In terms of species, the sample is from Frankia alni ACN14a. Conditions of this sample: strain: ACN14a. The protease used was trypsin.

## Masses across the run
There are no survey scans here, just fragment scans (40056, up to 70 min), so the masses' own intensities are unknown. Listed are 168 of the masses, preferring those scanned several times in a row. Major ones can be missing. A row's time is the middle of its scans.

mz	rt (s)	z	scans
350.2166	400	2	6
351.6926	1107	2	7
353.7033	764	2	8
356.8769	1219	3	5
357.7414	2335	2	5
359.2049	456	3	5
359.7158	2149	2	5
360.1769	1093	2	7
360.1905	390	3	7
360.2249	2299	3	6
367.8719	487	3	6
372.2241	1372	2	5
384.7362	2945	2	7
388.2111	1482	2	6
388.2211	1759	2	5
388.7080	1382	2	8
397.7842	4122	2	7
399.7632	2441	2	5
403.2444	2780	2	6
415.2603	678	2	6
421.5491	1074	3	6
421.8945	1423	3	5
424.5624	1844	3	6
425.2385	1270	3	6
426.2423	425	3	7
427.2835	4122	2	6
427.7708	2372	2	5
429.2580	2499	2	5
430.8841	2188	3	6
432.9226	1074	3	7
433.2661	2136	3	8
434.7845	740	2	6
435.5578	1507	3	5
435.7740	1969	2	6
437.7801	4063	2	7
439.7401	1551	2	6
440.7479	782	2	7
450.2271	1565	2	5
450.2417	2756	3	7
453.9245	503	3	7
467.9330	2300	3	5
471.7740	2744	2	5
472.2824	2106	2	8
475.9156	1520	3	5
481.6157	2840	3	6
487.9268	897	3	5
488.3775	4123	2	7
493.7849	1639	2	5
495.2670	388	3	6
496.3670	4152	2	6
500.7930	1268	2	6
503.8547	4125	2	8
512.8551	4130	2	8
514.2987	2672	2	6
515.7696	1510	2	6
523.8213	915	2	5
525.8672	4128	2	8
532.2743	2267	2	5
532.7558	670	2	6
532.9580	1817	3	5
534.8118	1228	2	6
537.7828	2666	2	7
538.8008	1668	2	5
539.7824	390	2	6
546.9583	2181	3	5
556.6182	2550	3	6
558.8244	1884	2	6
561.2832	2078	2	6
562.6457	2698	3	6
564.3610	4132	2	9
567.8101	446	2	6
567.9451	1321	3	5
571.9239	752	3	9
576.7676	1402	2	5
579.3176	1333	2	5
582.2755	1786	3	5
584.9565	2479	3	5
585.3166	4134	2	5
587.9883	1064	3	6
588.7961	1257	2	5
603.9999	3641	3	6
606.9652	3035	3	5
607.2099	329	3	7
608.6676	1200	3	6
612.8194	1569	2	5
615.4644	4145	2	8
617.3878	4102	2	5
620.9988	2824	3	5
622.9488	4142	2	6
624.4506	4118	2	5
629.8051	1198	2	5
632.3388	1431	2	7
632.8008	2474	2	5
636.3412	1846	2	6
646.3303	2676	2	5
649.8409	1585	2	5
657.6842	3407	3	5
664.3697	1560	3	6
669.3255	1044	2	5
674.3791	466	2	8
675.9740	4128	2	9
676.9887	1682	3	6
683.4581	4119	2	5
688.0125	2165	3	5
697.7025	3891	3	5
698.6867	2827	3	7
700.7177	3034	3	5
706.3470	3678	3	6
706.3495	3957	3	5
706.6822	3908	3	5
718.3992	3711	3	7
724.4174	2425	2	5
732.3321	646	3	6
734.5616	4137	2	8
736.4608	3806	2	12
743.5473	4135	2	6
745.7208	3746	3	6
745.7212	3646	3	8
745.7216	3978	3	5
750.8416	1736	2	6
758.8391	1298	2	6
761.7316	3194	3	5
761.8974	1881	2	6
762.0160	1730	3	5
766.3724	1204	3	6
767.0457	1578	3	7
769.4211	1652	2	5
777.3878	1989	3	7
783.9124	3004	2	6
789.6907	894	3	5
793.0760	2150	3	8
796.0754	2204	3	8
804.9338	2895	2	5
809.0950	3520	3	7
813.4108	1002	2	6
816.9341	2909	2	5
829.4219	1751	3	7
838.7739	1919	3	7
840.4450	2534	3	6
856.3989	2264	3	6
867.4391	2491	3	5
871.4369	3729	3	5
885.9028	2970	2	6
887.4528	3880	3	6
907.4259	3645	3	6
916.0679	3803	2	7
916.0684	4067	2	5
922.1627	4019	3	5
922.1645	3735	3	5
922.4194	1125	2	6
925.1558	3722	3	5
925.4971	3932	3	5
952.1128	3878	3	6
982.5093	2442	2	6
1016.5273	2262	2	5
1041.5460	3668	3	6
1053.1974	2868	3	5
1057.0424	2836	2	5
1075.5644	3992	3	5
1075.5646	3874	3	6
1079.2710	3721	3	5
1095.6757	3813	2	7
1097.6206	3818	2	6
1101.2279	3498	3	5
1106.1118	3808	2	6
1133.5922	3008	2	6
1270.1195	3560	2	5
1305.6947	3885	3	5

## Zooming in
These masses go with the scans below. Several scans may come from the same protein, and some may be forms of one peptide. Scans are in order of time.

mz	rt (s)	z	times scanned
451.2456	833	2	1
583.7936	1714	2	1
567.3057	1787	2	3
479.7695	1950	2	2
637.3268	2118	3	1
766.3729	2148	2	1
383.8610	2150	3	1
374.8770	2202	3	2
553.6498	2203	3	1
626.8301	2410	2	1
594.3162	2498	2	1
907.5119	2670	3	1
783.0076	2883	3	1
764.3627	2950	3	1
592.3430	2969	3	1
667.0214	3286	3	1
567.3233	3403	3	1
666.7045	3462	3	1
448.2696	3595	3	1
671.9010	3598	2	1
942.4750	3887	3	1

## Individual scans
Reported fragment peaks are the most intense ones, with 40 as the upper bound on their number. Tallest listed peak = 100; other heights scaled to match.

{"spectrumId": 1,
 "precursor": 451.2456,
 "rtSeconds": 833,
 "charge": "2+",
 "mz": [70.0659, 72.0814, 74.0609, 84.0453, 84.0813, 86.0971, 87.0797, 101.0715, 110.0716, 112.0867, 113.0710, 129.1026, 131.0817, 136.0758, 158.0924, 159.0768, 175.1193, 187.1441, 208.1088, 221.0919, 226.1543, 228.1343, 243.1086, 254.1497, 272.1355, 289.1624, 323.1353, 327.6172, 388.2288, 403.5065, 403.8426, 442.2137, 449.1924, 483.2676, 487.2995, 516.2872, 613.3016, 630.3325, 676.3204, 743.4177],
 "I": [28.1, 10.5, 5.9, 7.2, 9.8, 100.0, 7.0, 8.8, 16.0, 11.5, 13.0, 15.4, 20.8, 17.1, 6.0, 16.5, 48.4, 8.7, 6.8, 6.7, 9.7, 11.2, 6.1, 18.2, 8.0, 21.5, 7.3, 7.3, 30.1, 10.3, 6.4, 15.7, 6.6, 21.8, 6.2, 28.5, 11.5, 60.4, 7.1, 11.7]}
Peptide call: GTLNQVNR, 0.99
Labelled peaks:
immonium L/I 86.0971
y5 630.3325
y1 175.1193
y3 388.2288
y4 516.2872
y2 289.1624
a2 131.0817
b3-H2O 254.1497
b2 159.0768
y6 743.4177
immonium R-NH3 112.0867
y5-NH3 613.3016
int(LN) 228.1343
immonium V 72.0814
immonium Q 101.0715
y2-NH3 272.1355
immonium Q-NH3 84.0453
int(NQ) 243.1086
y1-NH3 158.0924
immonium T 74.0609

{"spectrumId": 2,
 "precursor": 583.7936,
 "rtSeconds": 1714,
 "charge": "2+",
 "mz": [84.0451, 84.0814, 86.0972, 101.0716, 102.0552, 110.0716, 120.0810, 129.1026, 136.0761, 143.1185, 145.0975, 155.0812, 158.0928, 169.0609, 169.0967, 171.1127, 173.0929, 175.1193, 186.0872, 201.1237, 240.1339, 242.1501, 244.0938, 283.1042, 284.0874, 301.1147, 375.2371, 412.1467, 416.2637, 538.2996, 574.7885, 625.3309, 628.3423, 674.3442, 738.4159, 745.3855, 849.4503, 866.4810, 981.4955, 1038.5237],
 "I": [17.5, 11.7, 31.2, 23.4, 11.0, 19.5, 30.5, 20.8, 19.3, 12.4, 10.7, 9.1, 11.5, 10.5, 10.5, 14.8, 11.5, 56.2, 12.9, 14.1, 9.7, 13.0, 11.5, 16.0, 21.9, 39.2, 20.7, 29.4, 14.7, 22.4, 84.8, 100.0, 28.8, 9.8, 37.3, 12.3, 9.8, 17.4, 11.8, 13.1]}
Peptide call: QGDQLSYTVR, 0.99
Labelled peaks:
y5 625.3309
precursor-H2O++ 574.7885
y1 175.1193
b3 301.1147
y6 738.4159
immonium L/I 86.0972
b4-NH3 412.1467
a1 101.0716
y4 538.2996
b3-NH3 284.0874
y3 375.2371
immonium Y 136.0761
immonium Q-NH3 84.0451
y7 866.4810
b3-H2O 283.1042
int(LS) 201.1237
y9 1038.5237
int(QL) 242.1501
b2 186.0872
y8 981.4955
int(DQ) 244.0938
a2 158.0928
b2-NH3 169.0609
y7-NH3 849.4503

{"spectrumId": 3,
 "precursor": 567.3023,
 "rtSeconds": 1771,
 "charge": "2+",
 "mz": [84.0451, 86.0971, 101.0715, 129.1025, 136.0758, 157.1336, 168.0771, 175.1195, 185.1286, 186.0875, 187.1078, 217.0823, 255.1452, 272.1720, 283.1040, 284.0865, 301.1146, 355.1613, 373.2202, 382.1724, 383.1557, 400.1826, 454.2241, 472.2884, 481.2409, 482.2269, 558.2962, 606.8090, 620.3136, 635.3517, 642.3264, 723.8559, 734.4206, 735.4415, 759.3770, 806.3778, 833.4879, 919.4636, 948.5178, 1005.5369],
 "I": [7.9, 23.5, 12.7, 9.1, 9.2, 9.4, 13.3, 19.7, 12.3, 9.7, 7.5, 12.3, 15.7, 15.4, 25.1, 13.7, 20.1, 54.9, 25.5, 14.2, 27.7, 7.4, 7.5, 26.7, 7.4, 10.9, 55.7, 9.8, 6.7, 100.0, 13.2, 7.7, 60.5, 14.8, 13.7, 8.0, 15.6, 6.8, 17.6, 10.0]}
Peptide call: QGDVVYVTPR, 0.99
Labelled peaks:
y5 635.3517
y6 734.4206
precursor-H2O++ 558.2962
b4-NH3 383.1557
y4 472.2884
y3 373.2202
b3-H2O 283.1040
b3 301.1146
y1 175.1195
y8 948.5178
y2-NH3 255.1452
y7 833.4879
y2 272.1720
b4-H2O 382.1724
b3-NH3 284.0865
b2-H2O 168.0771
a1 101.0715
b5-NH3 482.2269
y9 1005.5369
b2 186.0875
immonium Y 136.0758
immonium Q-NH3 84.0451
b4 400.1826
b5-H2O 481.2409

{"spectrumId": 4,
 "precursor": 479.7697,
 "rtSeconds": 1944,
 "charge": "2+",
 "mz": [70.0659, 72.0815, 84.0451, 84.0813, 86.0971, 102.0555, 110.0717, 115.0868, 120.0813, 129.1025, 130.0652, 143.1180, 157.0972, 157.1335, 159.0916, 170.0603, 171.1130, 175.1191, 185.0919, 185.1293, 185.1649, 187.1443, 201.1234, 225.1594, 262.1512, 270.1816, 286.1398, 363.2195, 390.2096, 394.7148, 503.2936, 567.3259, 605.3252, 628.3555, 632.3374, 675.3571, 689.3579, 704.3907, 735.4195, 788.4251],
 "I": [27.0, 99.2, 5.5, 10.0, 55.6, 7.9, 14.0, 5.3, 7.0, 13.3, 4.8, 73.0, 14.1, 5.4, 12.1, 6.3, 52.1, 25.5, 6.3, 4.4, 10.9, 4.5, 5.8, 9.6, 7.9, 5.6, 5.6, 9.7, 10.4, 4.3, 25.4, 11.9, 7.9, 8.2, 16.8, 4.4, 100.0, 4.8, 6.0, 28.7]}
Peptide call: GLVGELQSR, 0.99
Labelled peaks:
y6 689.3579
immonium V 72.0815
a2 143.1180
immonium L/I 86.0971
b2 171.1130
y7 788.4251
y1 175.1191
y4 503.2936
y5 632.3374
int(VG) 157.0972
int(VG-CO) 129.1025
y3 390.2096
immonium E 102.0555
y2 262.1512
b3 270.1816
int(VGE) 286.1398
immonium E-H2O 84.0451
y7++ 394.7148

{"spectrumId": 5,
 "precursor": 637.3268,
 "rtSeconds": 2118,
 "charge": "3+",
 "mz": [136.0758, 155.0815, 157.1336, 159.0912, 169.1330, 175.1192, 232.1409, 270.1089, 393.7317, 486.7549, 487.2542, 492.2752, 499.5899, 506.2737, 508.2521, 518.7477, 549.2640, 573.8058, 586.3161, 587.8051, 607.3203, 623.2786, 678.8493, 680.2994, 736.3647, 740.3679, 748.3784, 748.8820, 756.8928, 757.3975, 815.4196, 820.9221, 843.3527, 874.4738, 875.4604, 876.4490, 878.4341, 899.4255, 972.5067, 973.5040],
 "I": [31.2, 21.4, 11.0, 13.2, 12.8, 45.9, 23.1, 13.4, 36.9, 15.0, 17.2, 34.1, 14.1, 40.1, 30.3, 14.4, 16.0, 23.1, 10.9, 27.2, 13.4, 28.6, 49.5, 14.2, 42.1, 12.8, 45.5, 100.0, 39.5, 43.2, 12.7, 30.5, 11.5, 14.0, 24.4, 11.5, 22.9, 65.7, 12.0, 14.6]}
Peptide call: FVDRDKLHYIDFEGR, 0.90
Labelled peaks:
y7 899.4255
y1 175.1192
y6 736.3647
b8++ 506.2737
immonium Y 136.0758
y4 508.2521
y5 623.2786
b9++ 587.8051
y2 232.1409
y8++ 518.7477
b7 874.4738

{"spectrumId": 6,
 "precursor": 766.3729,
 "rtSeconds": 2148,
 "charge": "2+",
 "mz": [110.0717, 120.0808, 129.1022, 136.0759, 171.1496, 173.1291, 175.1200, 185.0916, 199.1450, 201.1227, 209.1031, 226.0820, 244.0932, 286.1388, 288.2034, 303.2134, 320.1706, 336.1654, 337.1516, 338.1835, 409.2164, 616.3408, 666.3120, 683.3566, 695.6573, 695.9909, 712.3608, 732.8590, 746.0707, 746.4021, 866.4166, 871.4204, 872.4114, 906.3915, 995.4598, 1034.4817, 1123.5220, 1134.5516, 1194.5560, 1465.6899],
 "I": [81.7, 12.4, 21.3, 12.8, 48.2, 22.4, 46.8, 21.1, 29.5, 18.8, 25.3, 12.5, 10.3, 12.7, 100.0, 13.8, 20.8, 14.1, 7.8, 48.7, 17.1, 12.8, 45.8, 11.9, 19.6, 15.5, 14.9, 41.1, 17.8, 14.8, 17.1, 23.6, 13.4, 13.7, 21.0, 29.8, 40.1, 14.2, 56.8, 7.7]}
Peptide call: SLHAQEMAFNDIR, 0.99
Labelled peaks:
y2 288.2034
immonium H 110.0717
y10 1194.5560
b3 338.1835
y1 175.1200
b6 666.3120
y9 1123.5220
int(HA) 209.1031
a2 173.1291
y8 995.4598
b3-H2O 320.1706
b2 201.1227
y7 866.4166
b4 409.2164
immonium F 120.0808

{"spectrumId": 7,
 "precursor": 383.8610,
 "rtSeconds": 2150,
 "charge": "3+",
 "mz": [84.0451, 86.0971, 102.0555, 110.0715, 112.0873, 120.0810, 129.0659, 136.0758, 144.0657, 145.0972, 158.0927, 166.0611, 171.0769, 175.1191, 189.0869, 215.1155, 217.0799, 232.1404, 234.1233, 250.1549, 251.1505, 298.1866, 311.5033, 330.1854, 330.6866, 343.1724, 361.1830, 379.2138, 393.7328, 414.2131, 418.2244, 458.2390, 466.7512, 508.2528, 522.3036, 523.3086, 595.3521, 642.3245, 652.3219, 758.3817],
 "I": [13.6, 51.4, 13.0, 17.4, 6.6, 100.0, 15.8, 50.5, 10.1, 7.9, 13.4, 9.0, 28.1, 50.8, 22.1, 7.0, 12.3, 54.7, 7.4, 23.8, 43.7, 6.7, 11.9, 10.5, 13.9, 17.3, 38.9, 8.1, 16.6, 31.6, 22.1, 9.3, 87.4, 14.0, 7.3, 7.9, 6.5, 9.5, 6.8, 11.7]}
Compared with scan 5, the neutral mass is about 760.40 Da lighter. Recurring here: scan 5's y1, y2 and y4.
Peptide call: LHYIDFEGR, 0.99
Labelled peaks:
immonium F 120.0810
y2 232.1404
immonium L/I 86.0971
y1 175.1191
immonium Y 136.0758
b2 251.1505
y3 361.1830
b3 414.2131
immonium H 110.0715
y3-H2O 343.1724
y4 508.2528
immonium E-H2O 84.0451
y1-NH3 158.0927
immonium E 102.0555
b5 642.3245
y2-NH3 215.1155
immonium R-NH3 112.0873

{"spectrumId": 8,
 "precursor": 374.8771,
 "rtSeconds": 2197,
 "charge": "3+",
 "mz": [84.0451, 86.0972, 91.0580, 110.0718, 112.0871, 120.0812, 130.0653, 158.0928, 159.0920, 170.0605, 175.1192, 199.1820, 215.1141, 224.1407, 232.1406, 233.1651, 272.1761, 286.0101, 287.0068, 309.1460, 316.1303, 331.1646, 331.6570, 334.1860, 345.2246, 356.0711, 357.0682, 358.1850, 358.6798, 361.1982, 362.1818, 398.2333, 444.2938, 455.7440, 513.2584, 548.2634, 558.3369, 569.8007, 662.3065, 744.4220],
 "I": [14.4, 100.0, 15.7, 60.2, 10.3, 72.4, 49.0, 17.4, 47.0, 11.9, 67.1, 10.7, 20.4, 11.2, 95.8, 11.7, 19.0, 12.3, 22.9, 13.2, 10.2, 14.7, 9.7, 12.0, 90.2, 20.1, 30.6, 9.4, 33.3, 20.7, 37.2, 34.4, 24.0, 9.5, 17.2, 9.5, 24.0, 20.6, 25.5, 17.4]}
Peptide call: QLHWNVIGR, 0.99
Labelled peaks:
immonium L/I 86.0972
y2 232.1406
y3 345.2246
y1 175.1192
immonium H 110.0718
immonium W 159.0920
b3-NH3 362.1818
b5-NH3 662.3065
y5 558.3369
y4 444.2938
b3-H2O 361.1982
y2-NH3 215.1141
y1-NH3 158.0928
y6 744.4220
b5-H2O++ 331.1646
immonium Q-NH3 84.0451
b2-H2O 224.1407
immonium R-NH3 112.0871
b5-NH3++ 331.6570
b4-NH3 548.2634

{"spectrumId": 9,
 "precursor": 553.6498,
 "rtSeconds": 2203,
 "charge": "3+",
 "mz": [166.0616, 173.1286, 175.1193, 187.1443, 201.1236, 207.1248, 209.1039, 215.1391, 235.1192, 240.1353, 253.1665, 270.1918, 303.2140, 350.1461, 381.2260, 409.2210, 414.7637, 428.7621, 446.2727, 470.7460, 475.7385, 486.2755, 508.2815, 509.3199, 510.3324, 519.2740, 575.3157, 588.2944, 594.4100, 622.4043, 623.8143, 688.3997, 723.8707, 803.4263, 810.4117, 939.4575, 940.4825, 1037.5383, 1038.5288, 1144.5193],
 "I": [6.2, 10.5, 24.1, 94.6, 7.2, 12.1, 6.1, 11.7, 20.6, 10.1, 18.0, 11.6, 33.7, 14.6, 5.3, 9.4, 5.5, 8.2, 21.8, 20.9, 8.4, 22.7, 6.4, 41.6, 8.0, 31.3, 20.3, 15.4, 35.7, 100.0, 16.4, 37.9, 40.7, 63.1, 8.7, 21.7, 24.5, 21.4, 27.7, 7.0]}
Peptide call: LRPAAIPHDLEGITR, 0.99
Labelled peaks:
b6 622.4043
int(IT-CO) 187.1443
y7 803.4263
b5 509.3199
y6 688.3997
a6 594.4100
y9++ 519.2740
y8 940.4825
y1 175.1193
b9++ 486.2755
y4 446.2727
y9 1037.5383
y8++ 470.7460
int(PH) 235.1192
y5 575.3157
b2-NH3 253.1665
int(PHD) 350.1461
int(PH-CO) 207.1248
int(IT) 215.1391
b2 270.1918
int(PAA) 240.1353
b8++ 428.7621

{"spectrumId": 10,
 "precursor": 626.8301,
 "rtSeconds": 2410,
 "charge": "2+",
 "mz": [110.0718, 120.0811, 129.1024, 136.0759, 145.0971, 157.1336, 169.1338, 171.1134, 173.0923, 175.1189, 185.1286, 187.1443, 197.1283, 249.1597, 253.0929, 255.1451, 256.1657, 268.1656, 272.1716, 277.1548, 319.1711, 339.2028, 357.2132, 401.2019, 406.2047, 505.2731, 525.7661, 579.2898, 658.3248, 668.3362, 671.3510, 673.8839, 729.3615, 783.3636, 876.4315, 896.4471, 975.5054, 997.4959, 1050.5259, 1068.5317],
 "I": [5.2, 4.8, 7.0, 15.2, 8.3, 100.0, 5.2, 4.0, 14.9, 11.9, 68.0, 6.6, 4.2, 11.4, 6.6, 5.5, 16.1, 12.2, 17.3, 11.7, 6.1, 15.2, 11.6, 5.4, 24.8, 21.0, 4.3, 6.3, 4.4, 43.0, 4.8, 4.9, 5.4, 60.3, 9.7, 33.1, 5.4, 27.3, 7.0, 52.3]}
Peptide call: AIATLDYVSSGR, 0.99
Labelled peaks:
a2 157.1336
b2 185.1286
y7 783.3636
y10 1068.5317
y6 668.3362
y8 896.4471
y9 997.4959
y4 406.2047
y5 505.2731
b3 256.1657
immonium Y 136.0759
b4-H2O 339.2028
int(AT) 173.0923
y1 175.1189
b4 357.2132
int(AT-CO) 145.0971
y10-H2O 1050.5259
y3 319.1711
int(ATLD) 401.2019
y10-H2O++ 525.7661

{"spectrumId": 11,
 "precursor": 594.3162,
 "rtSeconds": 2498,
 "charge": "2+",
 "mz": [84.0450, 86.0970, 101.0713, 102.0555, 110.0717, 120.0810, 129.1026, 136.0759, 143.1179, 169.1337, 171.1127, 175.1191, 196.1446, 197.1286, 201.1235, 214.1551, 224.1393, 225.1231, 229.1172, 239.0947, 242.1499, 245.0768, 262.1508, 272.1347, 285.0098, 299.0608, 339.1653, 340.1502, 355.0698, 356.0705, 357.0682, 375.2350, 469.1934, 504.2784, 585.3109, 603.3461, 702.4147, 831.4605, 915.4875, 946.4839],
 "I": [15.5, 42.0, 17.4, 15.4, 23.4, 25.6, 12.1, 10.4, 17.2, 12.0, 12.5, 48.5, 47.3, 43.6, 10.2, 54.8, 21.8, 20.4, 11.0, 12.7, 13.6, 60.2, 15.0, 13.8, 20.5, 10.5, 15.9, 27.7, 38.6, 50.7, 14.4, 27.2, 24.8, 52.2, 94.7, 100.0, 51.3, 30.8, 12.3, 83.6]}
Peptide call: QLDEVVELSR, 0.99
Labelled peaks:
y5 603.3461
precursor-H2O++ 585.3109
y8 946.4839
int(DE) 245.0768
a2 214.1551
y4 504.2784
y6 702.4147
y1 175.1191
immonium L/I 86.0970
y7 831.4605
b3-NH3 340.1502
y3 375.2350
b4-NH3 469.1934
b2-H2O 224.1393
b2-NH3 225.1231
a1 101.0713
b3-H2O 339.1653
immonium E-H2O 84.0450
immonium E 102.0555
y2 262.1508
b2 242.1499
int(LD) 229.1172
int(LS) 201.1235

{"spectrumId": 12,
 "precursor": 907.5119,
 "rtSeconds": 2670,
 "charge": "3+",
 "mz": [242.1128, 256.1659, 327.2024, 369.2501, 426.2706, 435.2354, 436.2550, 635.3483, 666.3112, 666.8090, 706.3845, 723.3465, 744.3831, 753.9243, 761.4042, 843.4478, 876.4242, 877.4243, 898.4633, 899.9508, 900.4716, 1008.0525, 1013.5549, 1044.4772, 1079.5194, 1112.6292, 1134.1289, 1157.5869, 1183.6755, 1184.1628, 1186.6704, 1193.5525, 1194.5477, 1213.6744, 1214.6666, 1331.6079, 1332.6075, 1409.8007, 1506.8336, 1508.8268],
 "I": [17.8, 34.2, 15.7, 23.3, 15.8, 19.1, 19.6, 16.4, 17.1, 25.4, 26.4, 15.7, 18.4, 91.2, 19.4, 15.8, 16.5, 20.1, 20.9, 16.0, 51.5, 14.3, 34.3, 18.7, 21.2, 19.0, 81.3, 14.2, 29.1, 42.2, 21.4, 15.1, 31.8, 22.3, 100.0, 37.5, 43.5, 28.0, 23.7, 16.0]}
Peptide call: GPSIVPRPPQGQPPVTVLGHATVPYR, 0.90
Labelled peaks:
b12 1214.6666
y14++ 753.9243
y21++ 1134.1289
y8 900.4716
y9 1013.5549
y22++ 1183.6755
y13 1409.8007
y6 706.3845
y14 1506.8336
y11 1213.6744
a12 1186.6704
b5-H2O 436.2550
y3 435.2354
y10 1112.6292
b3 242.1128
y5 635.3483
y7 843.4478
b20++ 1008.0525

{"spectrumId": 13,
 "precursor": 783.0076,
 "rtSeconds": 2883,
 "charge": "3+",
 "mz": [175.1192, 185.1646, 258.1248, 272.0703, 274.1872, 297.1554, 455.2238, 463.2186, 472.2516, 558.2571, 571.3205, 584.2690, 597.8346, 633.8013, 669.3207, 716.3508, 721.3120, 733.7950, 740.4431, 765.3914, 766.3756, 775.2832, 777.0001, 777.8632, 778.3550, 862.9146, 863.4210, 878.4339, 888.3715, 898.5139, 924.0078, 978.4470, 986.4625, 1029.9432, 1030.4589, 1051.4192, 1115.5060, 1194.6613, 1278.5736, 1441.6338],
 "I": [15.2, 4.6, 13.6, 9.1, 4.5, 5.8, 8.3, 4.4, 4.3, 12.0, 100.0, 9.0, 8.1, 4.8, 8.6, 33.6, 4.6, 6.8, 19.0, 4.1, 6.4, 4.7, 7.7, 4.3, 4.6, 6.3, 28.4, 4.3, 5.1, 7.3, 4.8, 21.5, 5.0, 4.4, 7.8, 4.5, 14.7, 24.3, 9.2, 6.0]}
Peptide call: QC(+57.02)SSC(+57.02)GLLYYHDFPGVC(+57.02)AGR, 0.99
Labelled peaks:
y7 716.3508
y8 863.4210
y9 978.4470
y1 175.1192
y10 1115.5060
y10++ 558.2571
y11 1278.5736
b2-NH3 272.0703
precursor-H2O+++ 777.0001
b12-H2O++ 733.7950
y15++ 862.9146
y12 1441.6338
b8-H2O 888.3715
b7-H2O 775.2832
y13++ 777.8632

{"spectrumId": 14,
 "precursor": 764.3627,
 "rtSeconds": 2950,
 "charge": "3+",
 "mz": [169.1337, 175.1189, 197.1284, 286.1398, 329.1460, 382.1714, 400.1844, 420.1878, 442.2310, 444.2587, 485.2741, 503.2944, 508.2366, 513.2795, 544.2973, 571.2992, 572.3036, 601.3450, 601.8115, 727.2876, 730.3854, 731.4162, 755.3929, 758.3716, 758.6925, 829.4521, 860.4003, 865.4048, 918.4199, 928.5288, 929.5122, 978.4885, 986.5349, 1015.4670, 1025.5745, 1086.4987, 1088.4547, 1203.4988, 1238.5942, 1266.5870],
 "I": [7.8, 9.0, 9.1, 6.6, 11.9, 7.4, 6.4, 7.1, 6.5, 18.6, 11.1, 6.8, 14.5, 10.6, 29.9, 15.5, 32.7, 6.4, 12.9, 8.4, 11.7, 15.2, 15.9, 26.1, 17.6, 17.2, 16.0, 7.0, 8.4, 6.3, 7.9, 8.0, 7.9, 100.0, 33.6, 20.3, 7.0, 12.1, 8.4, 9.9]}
Peptide call: RLWDSWEDDAEIRDVATGR at M+1, 0.90
Labelled peaks:
b4 isotope 572.3036
y10++ 544.2973
y8++ 444.2587
y15++ 860.4003
b4 571.2992
y11++ 601.8115
b9 1203.4988
y1 175.1189
y5 503.2944
int(DVA) 286.1398

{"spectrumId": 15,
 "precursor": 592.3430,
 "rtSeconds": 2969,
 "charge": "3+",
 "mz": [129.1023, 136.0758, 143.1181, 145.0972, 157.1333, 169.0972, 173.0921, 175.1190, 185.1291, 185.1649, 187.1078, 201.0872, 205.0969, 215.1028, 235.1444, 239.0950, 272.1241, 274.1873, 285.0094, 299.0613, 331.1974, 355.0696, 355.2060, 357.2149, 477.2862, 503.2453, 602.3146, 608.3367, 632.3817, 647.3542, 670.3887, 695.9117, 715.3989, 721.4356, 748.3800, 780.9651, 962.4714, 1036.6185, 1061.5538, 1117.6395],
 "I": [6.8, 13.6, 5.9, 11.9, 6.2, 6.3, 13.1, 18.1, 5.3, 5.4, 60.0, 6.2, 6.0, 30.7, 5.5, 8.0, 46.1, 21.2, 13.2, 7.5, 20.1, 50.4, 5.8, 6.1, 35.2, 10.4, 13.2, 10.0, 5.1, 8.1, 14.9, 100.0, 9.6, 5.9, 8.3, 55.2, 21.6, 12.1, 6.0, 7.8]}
Peptide call: DVGLPTRPGVLPAVEVR, 0.90
Labelled peaks:
y13++ 695.9117
a2 187.1078
y15++ 780.9651
b3 272.1241
b2 215.1028
y2 274.1873
y1 175.1190
y6 670.3887
y10 1036.6185
int(PA) 169.0972
int(PTR) 355.2060
Apparently also in the isolation window: FFRPAEVDVLVGDPSK (3+, m/z 592.65): y3 331.1974, y5 503.2453, y6 602.3146, y7 715.3989, b6 748.3800, b8 962.4714

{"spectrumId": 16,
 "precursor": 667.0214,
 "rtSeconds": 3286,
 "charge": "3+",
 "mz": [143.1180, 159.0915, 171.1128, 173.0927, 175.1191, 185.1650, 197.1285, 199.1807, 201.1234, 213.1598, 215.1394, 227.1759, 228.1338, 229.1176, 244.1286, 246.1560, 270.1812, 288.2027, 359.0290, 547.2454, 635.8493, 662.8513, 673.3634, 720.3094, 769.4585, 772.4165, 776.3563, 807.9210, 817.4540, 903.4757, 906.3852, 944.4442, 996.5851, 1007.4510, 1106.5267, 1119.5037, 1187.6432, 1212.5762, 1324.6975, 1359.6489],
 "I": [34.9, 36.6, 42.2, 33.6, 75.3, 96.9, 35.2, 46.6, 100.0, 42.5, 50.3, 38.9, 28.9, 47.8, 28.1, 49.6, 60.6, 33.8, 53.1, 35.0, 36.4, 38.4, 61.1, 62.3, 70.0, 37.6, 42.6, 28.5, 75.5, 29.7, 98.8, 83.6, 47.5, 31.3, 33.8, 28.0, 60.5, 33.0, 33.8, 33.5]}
Peptide call: IVTAAALFDGHDAAINIMR, 0.90
Labelled peaks:
a2 185.1650
y1 175.1191
b8-H2O 769.4585
b2 213.1598
y12 1359.6489
y11 1212.5762
y8 903.4757
int(TAA) 244.1286

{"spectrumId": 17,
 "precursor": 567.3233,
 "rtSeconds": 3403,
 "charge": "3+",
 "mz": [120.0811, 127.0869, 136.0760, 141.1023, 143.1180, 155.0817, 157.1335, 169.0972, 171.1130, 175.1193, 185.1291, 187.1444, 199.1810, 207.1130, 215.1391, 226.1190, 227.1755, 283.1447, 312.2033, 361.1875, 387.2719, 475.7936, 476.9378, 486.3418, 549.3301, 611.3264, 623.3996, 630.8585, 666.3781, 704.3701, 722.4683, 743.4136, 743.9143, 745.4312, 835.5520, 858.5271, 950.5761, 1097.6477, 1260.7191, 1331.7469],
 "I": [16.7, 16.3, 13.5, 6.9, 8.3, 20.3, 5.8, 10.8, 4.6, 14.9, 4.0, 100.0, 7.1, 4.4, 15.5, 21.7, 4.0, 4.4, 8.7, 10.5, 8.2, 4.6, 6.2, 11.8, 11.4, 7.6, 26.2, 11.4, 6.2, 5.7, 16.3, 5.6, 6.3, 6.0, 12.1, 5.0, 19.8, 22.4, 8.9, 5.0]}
Peptide call: TLGPAYFDLVHVIVR, 0.99
Labelled peaks:
a2 187.1444
y5 623.3996
y9 1097.6477
int(GPA) 226.1190
int(GP) 155.0817
y8 950.5761
immonium F 120.0811
int(GP-CO) 127.0869
y6 722.4683
b2 215.1391
y1 175.1193
immonium Y 136.0760
y7 835.5520
y4 486.3418
y10++ 630.8585
y9++ 549.3301
int(PA) 169.0972
y10 1260.7191
y5++ 312.2033
int(LG-CO) 143.1180
y3 387.2719
int(PA-CO) 141.1023
y13++ isotope 743.9143
y12+++ 476.9378
y11++ 666.3781
y13++ 743.4136
y11 1331.7469
int(LG) 171.1130
y8++ 475.7936

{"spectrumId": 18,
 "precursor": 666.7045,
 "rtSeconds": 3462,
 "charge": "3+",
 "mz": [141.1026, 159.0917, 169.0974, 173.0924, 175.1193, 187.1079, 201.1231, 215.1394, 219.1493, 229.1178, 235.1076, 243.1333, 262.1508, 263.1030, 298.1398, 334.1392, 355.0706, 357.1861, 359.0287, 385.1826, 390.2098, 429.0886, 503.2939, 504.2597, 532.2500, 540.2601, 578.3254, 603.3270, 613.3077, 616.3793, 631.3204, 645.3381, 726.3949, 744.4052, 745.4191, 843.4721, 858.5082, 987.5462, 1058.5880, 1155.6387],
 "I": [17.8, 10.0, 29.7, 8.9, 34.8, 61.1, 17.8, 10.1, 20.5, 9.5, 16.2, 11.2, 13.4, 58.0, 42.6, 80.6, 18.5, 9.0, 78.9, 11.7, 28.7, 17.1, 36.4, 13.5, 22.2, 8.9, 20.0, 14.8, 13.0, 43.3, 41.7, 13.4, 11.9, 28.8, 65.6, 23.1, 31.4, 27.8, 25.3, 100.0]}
Peptide call: VFGGGGGVIVPAEIELLQSR, 0.99
Labelled peaks:
y10 1155.6387
y6 745.4191
y5 616.3793
int(PAE) 298.1398
b8 631.3204
y4 503.2939
y1 175.1193
y7 858.5082
int(PA) 169.0974
b9 744.4052
y3 390.2098
y8 987.5462
y9 1058.5880
b10 843.4721
b7 532.2500
a2 219.1493
y10++ 578.3254
int(PA-CO) 141.1026
a8 603.3270
a7 504.2597
y2 262.1508
b8-H2O 613.3077
b9-H2O 726.3949
int(EI) 243.1333
int(EI-CO) 215.1394

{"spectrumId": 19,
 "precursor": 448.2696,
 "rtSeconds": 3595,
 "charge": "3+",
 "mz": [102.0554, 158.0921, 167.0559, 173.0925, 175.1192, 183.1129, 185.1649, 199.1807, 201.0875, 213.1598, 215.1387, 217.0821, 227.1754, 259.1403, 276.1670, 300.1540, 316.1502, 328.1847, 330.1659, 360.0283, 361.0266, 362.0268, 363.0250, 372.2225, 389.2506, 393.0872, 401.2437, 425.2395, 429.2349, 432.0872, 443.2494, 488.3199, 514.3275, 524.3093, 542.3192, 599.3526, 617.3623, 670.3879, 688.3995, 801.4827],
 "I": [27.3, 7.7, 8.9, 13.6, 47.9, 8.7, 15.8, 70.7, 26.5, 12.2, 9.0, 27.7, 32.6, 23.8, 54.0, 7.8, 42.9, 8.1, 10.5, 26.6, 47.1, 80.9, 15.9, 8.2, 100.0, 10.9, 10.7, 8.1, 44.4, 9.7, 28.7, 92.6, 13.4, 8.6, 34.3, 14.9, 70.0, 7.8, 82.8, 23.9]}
Peptide call: LITDVLAEVITR, 0.99
Labelled peaks:
y3 389.2506
y4 488.3199
y6 688.3995
a2 199.1807
y5 617.3623
y2 276.1670
y1 175.1192
int(ITDV) 429.2349
int(TDV) 316.1502
b5 542.3192
b2 227.1754
b4 443.2494
int(TD) 217.0821
immonium E 102.0554
int(AE) 201.0875
y7 801.4827
y2-NH3 259.1403
int(VL-CO) 185.1649
y5-H2O 599.3526
int(AE-CO) 173.0925
a5 514.3275
int(VL) 213.1598
y7++ 401.2437
int(ITD) 330.1659
int(IT) 215.1387
b5-H2O 524.3093
y3-NH3 372.2225
b4-H2O 425.2395
int(DVL) 328.1847
y6-H2O 670.3879
int(AEV) 300.1540
y1-NH3 158.0921

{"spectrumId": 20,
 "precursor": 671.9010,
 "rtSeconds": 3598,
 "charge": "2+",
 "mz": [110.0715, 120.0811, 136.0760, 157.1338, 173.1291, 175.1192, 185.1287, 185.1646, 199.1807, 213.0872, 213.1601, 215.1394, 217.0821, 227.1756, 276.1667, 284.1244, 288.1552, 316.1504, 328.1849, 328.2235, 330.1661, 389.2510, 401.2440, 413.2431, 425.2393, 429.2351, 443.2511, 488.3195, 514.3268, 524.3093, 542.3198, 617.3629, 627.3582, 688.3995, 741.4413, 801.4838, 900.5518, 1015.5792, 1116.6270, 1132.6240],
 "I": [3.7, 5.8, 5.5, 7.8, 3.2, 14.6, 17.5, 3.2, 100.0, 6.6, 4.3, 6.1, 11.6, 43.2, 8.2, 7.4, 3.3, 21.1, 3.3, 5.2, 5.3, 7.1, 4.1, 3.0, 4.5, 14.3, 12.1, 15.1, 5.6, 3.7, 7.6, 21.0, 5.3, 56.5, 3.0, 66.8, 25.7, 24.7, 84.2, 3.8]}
The same neutral mass as scan 19, in a different charge state and at about the same time. Recurring here: scan 19's y1, y2, y3, y4, y5, y6, y7 and y7++.
Peptide call: LITDVLAEVITR, 0.99
Labelled peaks:
a2 199.1807
y10 1116.6270
y7 801.4838
y6 688.3995
b2 227.1756
y8 900.5518
y9 1015.5792
int(TDV) 316.1504
y5 617.3629
int(LA) 185.1287
y4 488.3195
y1 175.1192
int(ITDV) 429.2351
b4 443.2511
int(TD) 217.0821
y2 276.1667
int(LA-CO) 157.1338
b5 542.3198
y3 389.2510
int(IT) 215.1394
a5 514.3268
int(ITD) 330.1661
b3 328.2235
b4-H2O 425.2393
int(VL) 213.1601
y7++ 401.2440
b5-H2O 524.3093
int(DVL) 328.1849
int(VL-CO) 185.1646
int(VLAE) 413.2431

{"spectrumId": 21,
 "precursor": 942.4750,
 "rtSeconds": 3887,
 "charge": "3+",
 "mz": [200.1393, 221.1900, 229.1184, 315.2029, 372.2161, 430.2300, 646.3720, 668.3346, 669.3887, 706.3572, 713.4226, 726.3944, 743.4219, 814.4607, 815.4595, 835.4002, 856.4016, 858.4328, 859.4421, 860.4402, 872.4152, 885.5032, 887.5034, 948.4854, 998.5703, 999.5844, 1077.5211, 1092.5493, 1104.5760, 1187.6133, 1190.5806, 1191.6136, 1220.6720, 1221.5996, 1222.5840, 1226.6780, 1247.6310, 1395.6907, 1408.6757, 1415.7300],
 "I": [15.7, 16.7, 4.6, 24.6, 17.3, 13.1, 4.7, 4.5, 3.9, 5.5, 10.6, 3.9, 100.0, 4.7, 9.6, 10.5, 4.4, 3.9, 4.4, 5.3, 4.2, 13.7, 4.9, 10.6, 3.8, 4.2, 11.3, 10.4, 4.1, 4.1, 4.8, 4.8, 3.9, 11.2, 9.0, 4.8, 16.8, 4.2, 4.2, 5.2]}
Peptide call: no confident match

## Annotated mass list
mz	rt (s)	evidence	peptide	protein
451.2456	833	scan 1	GTLNQVNR	Uncharacterized protein (Q70YZ9)
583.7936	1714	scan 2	QGDQLSYTVR	mcm
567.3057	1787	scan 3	QGDVVYVTPR	FMNH2-utilizing oxygenase (Q0RG63)
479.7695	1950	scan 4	GLVGELQSR	FMNH2-utilizing oxygenase (Q0RG63)
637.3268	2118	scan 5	FVDRDKLHYIDFEGR	FMNH2-utilizing oxygenase (Q0RG63)
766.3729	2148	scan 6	SLHAQEMAFNDIR	mcm
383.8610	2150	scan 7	LHYIDFEGR	FMNH2-utilizing oxygenase (Q0RG63)
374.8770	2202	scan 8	QLHWNVIGR	Ferritin/DPS domain-containing protein (Q0RDV4)
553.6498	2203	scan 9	LRPAAIPHDLEGITR	FMNH2-utilizing oxygenase (Q0RG63)
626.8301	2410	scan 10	AIATLDYVSSGR	FMNH2-utilizing oxygenase (Q0RG63)
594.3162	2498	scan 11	QLDEVVELSR	Ferritin/DPS domain-containing protein (Q0RDV4)
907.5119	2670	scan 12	GPSIVPRPPQGQPPVTVLGHATVPYR	FMNH2-utilizing oxygenase (Q0RG63)
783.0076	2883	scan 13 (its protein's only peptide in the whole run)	QC(+57.02)SSC(+57.02)GLLYYHDFPGVC(+57.02)AGR	Uncharacterized protein (Q0RI25) (rests on one peptide)
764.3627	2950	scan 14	RLWDSWEDDAEIRDVATGR at M+1	FMNH2-utilizing oxygenase (Q0RG63)
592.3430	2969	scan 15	DVGLPTRPGVLPAVEVR	mcm
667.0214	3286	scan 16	IVTAAALFDGHDAAINIMR	mcm
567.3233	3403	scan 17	TLGPAYFDLVHVIVR	Uncharacterized protein (Q70YZ9)
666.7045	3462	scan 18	VFGGGGGVIVPAEIELLQSR	mcm
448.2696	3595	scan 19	LITDVLAEVITR	Ferritin/DPS domain-containing protein (Q0RDV4)
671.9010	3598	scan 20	LITDVLAEVITR	Ferritin/DPS domain-containing protein (Q0RDV4)
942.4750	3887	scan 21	no label	-

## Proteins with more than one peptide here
- Scans 1 and 17: 2 peptides of Uncharacterized protein (Q70YZ9). These scans cover residues 137-144 and 147-161 of its 411 residues.
- Scans 2, 6, 15, 16 and 18: 5 peptides of Fused isobutyryl-CoA mutase (mcm, Q0RDH2). These scans cover residues 67-85, 149-168, 457-473, 564-573 and 910-922 of its 1141 residues.
- Scans 3, 4, 5, 7, 9, 10, 12 and 14: 8 peptides of FMNH2-utilizing oxygenase (FRAAL4885, Q0RG63). These scans cover residues 127-138, 193-226, 232-257, 262-271 and 360-383 of its 420 residues.
- Scans 8, 11, 19 and 20: 3 peptides of Ferritin/DPS domain-containing protein (FRAAL5730, Q0RDV4). These scans cover residues 36-44, 52-61 and 107-118 of its 155 residues.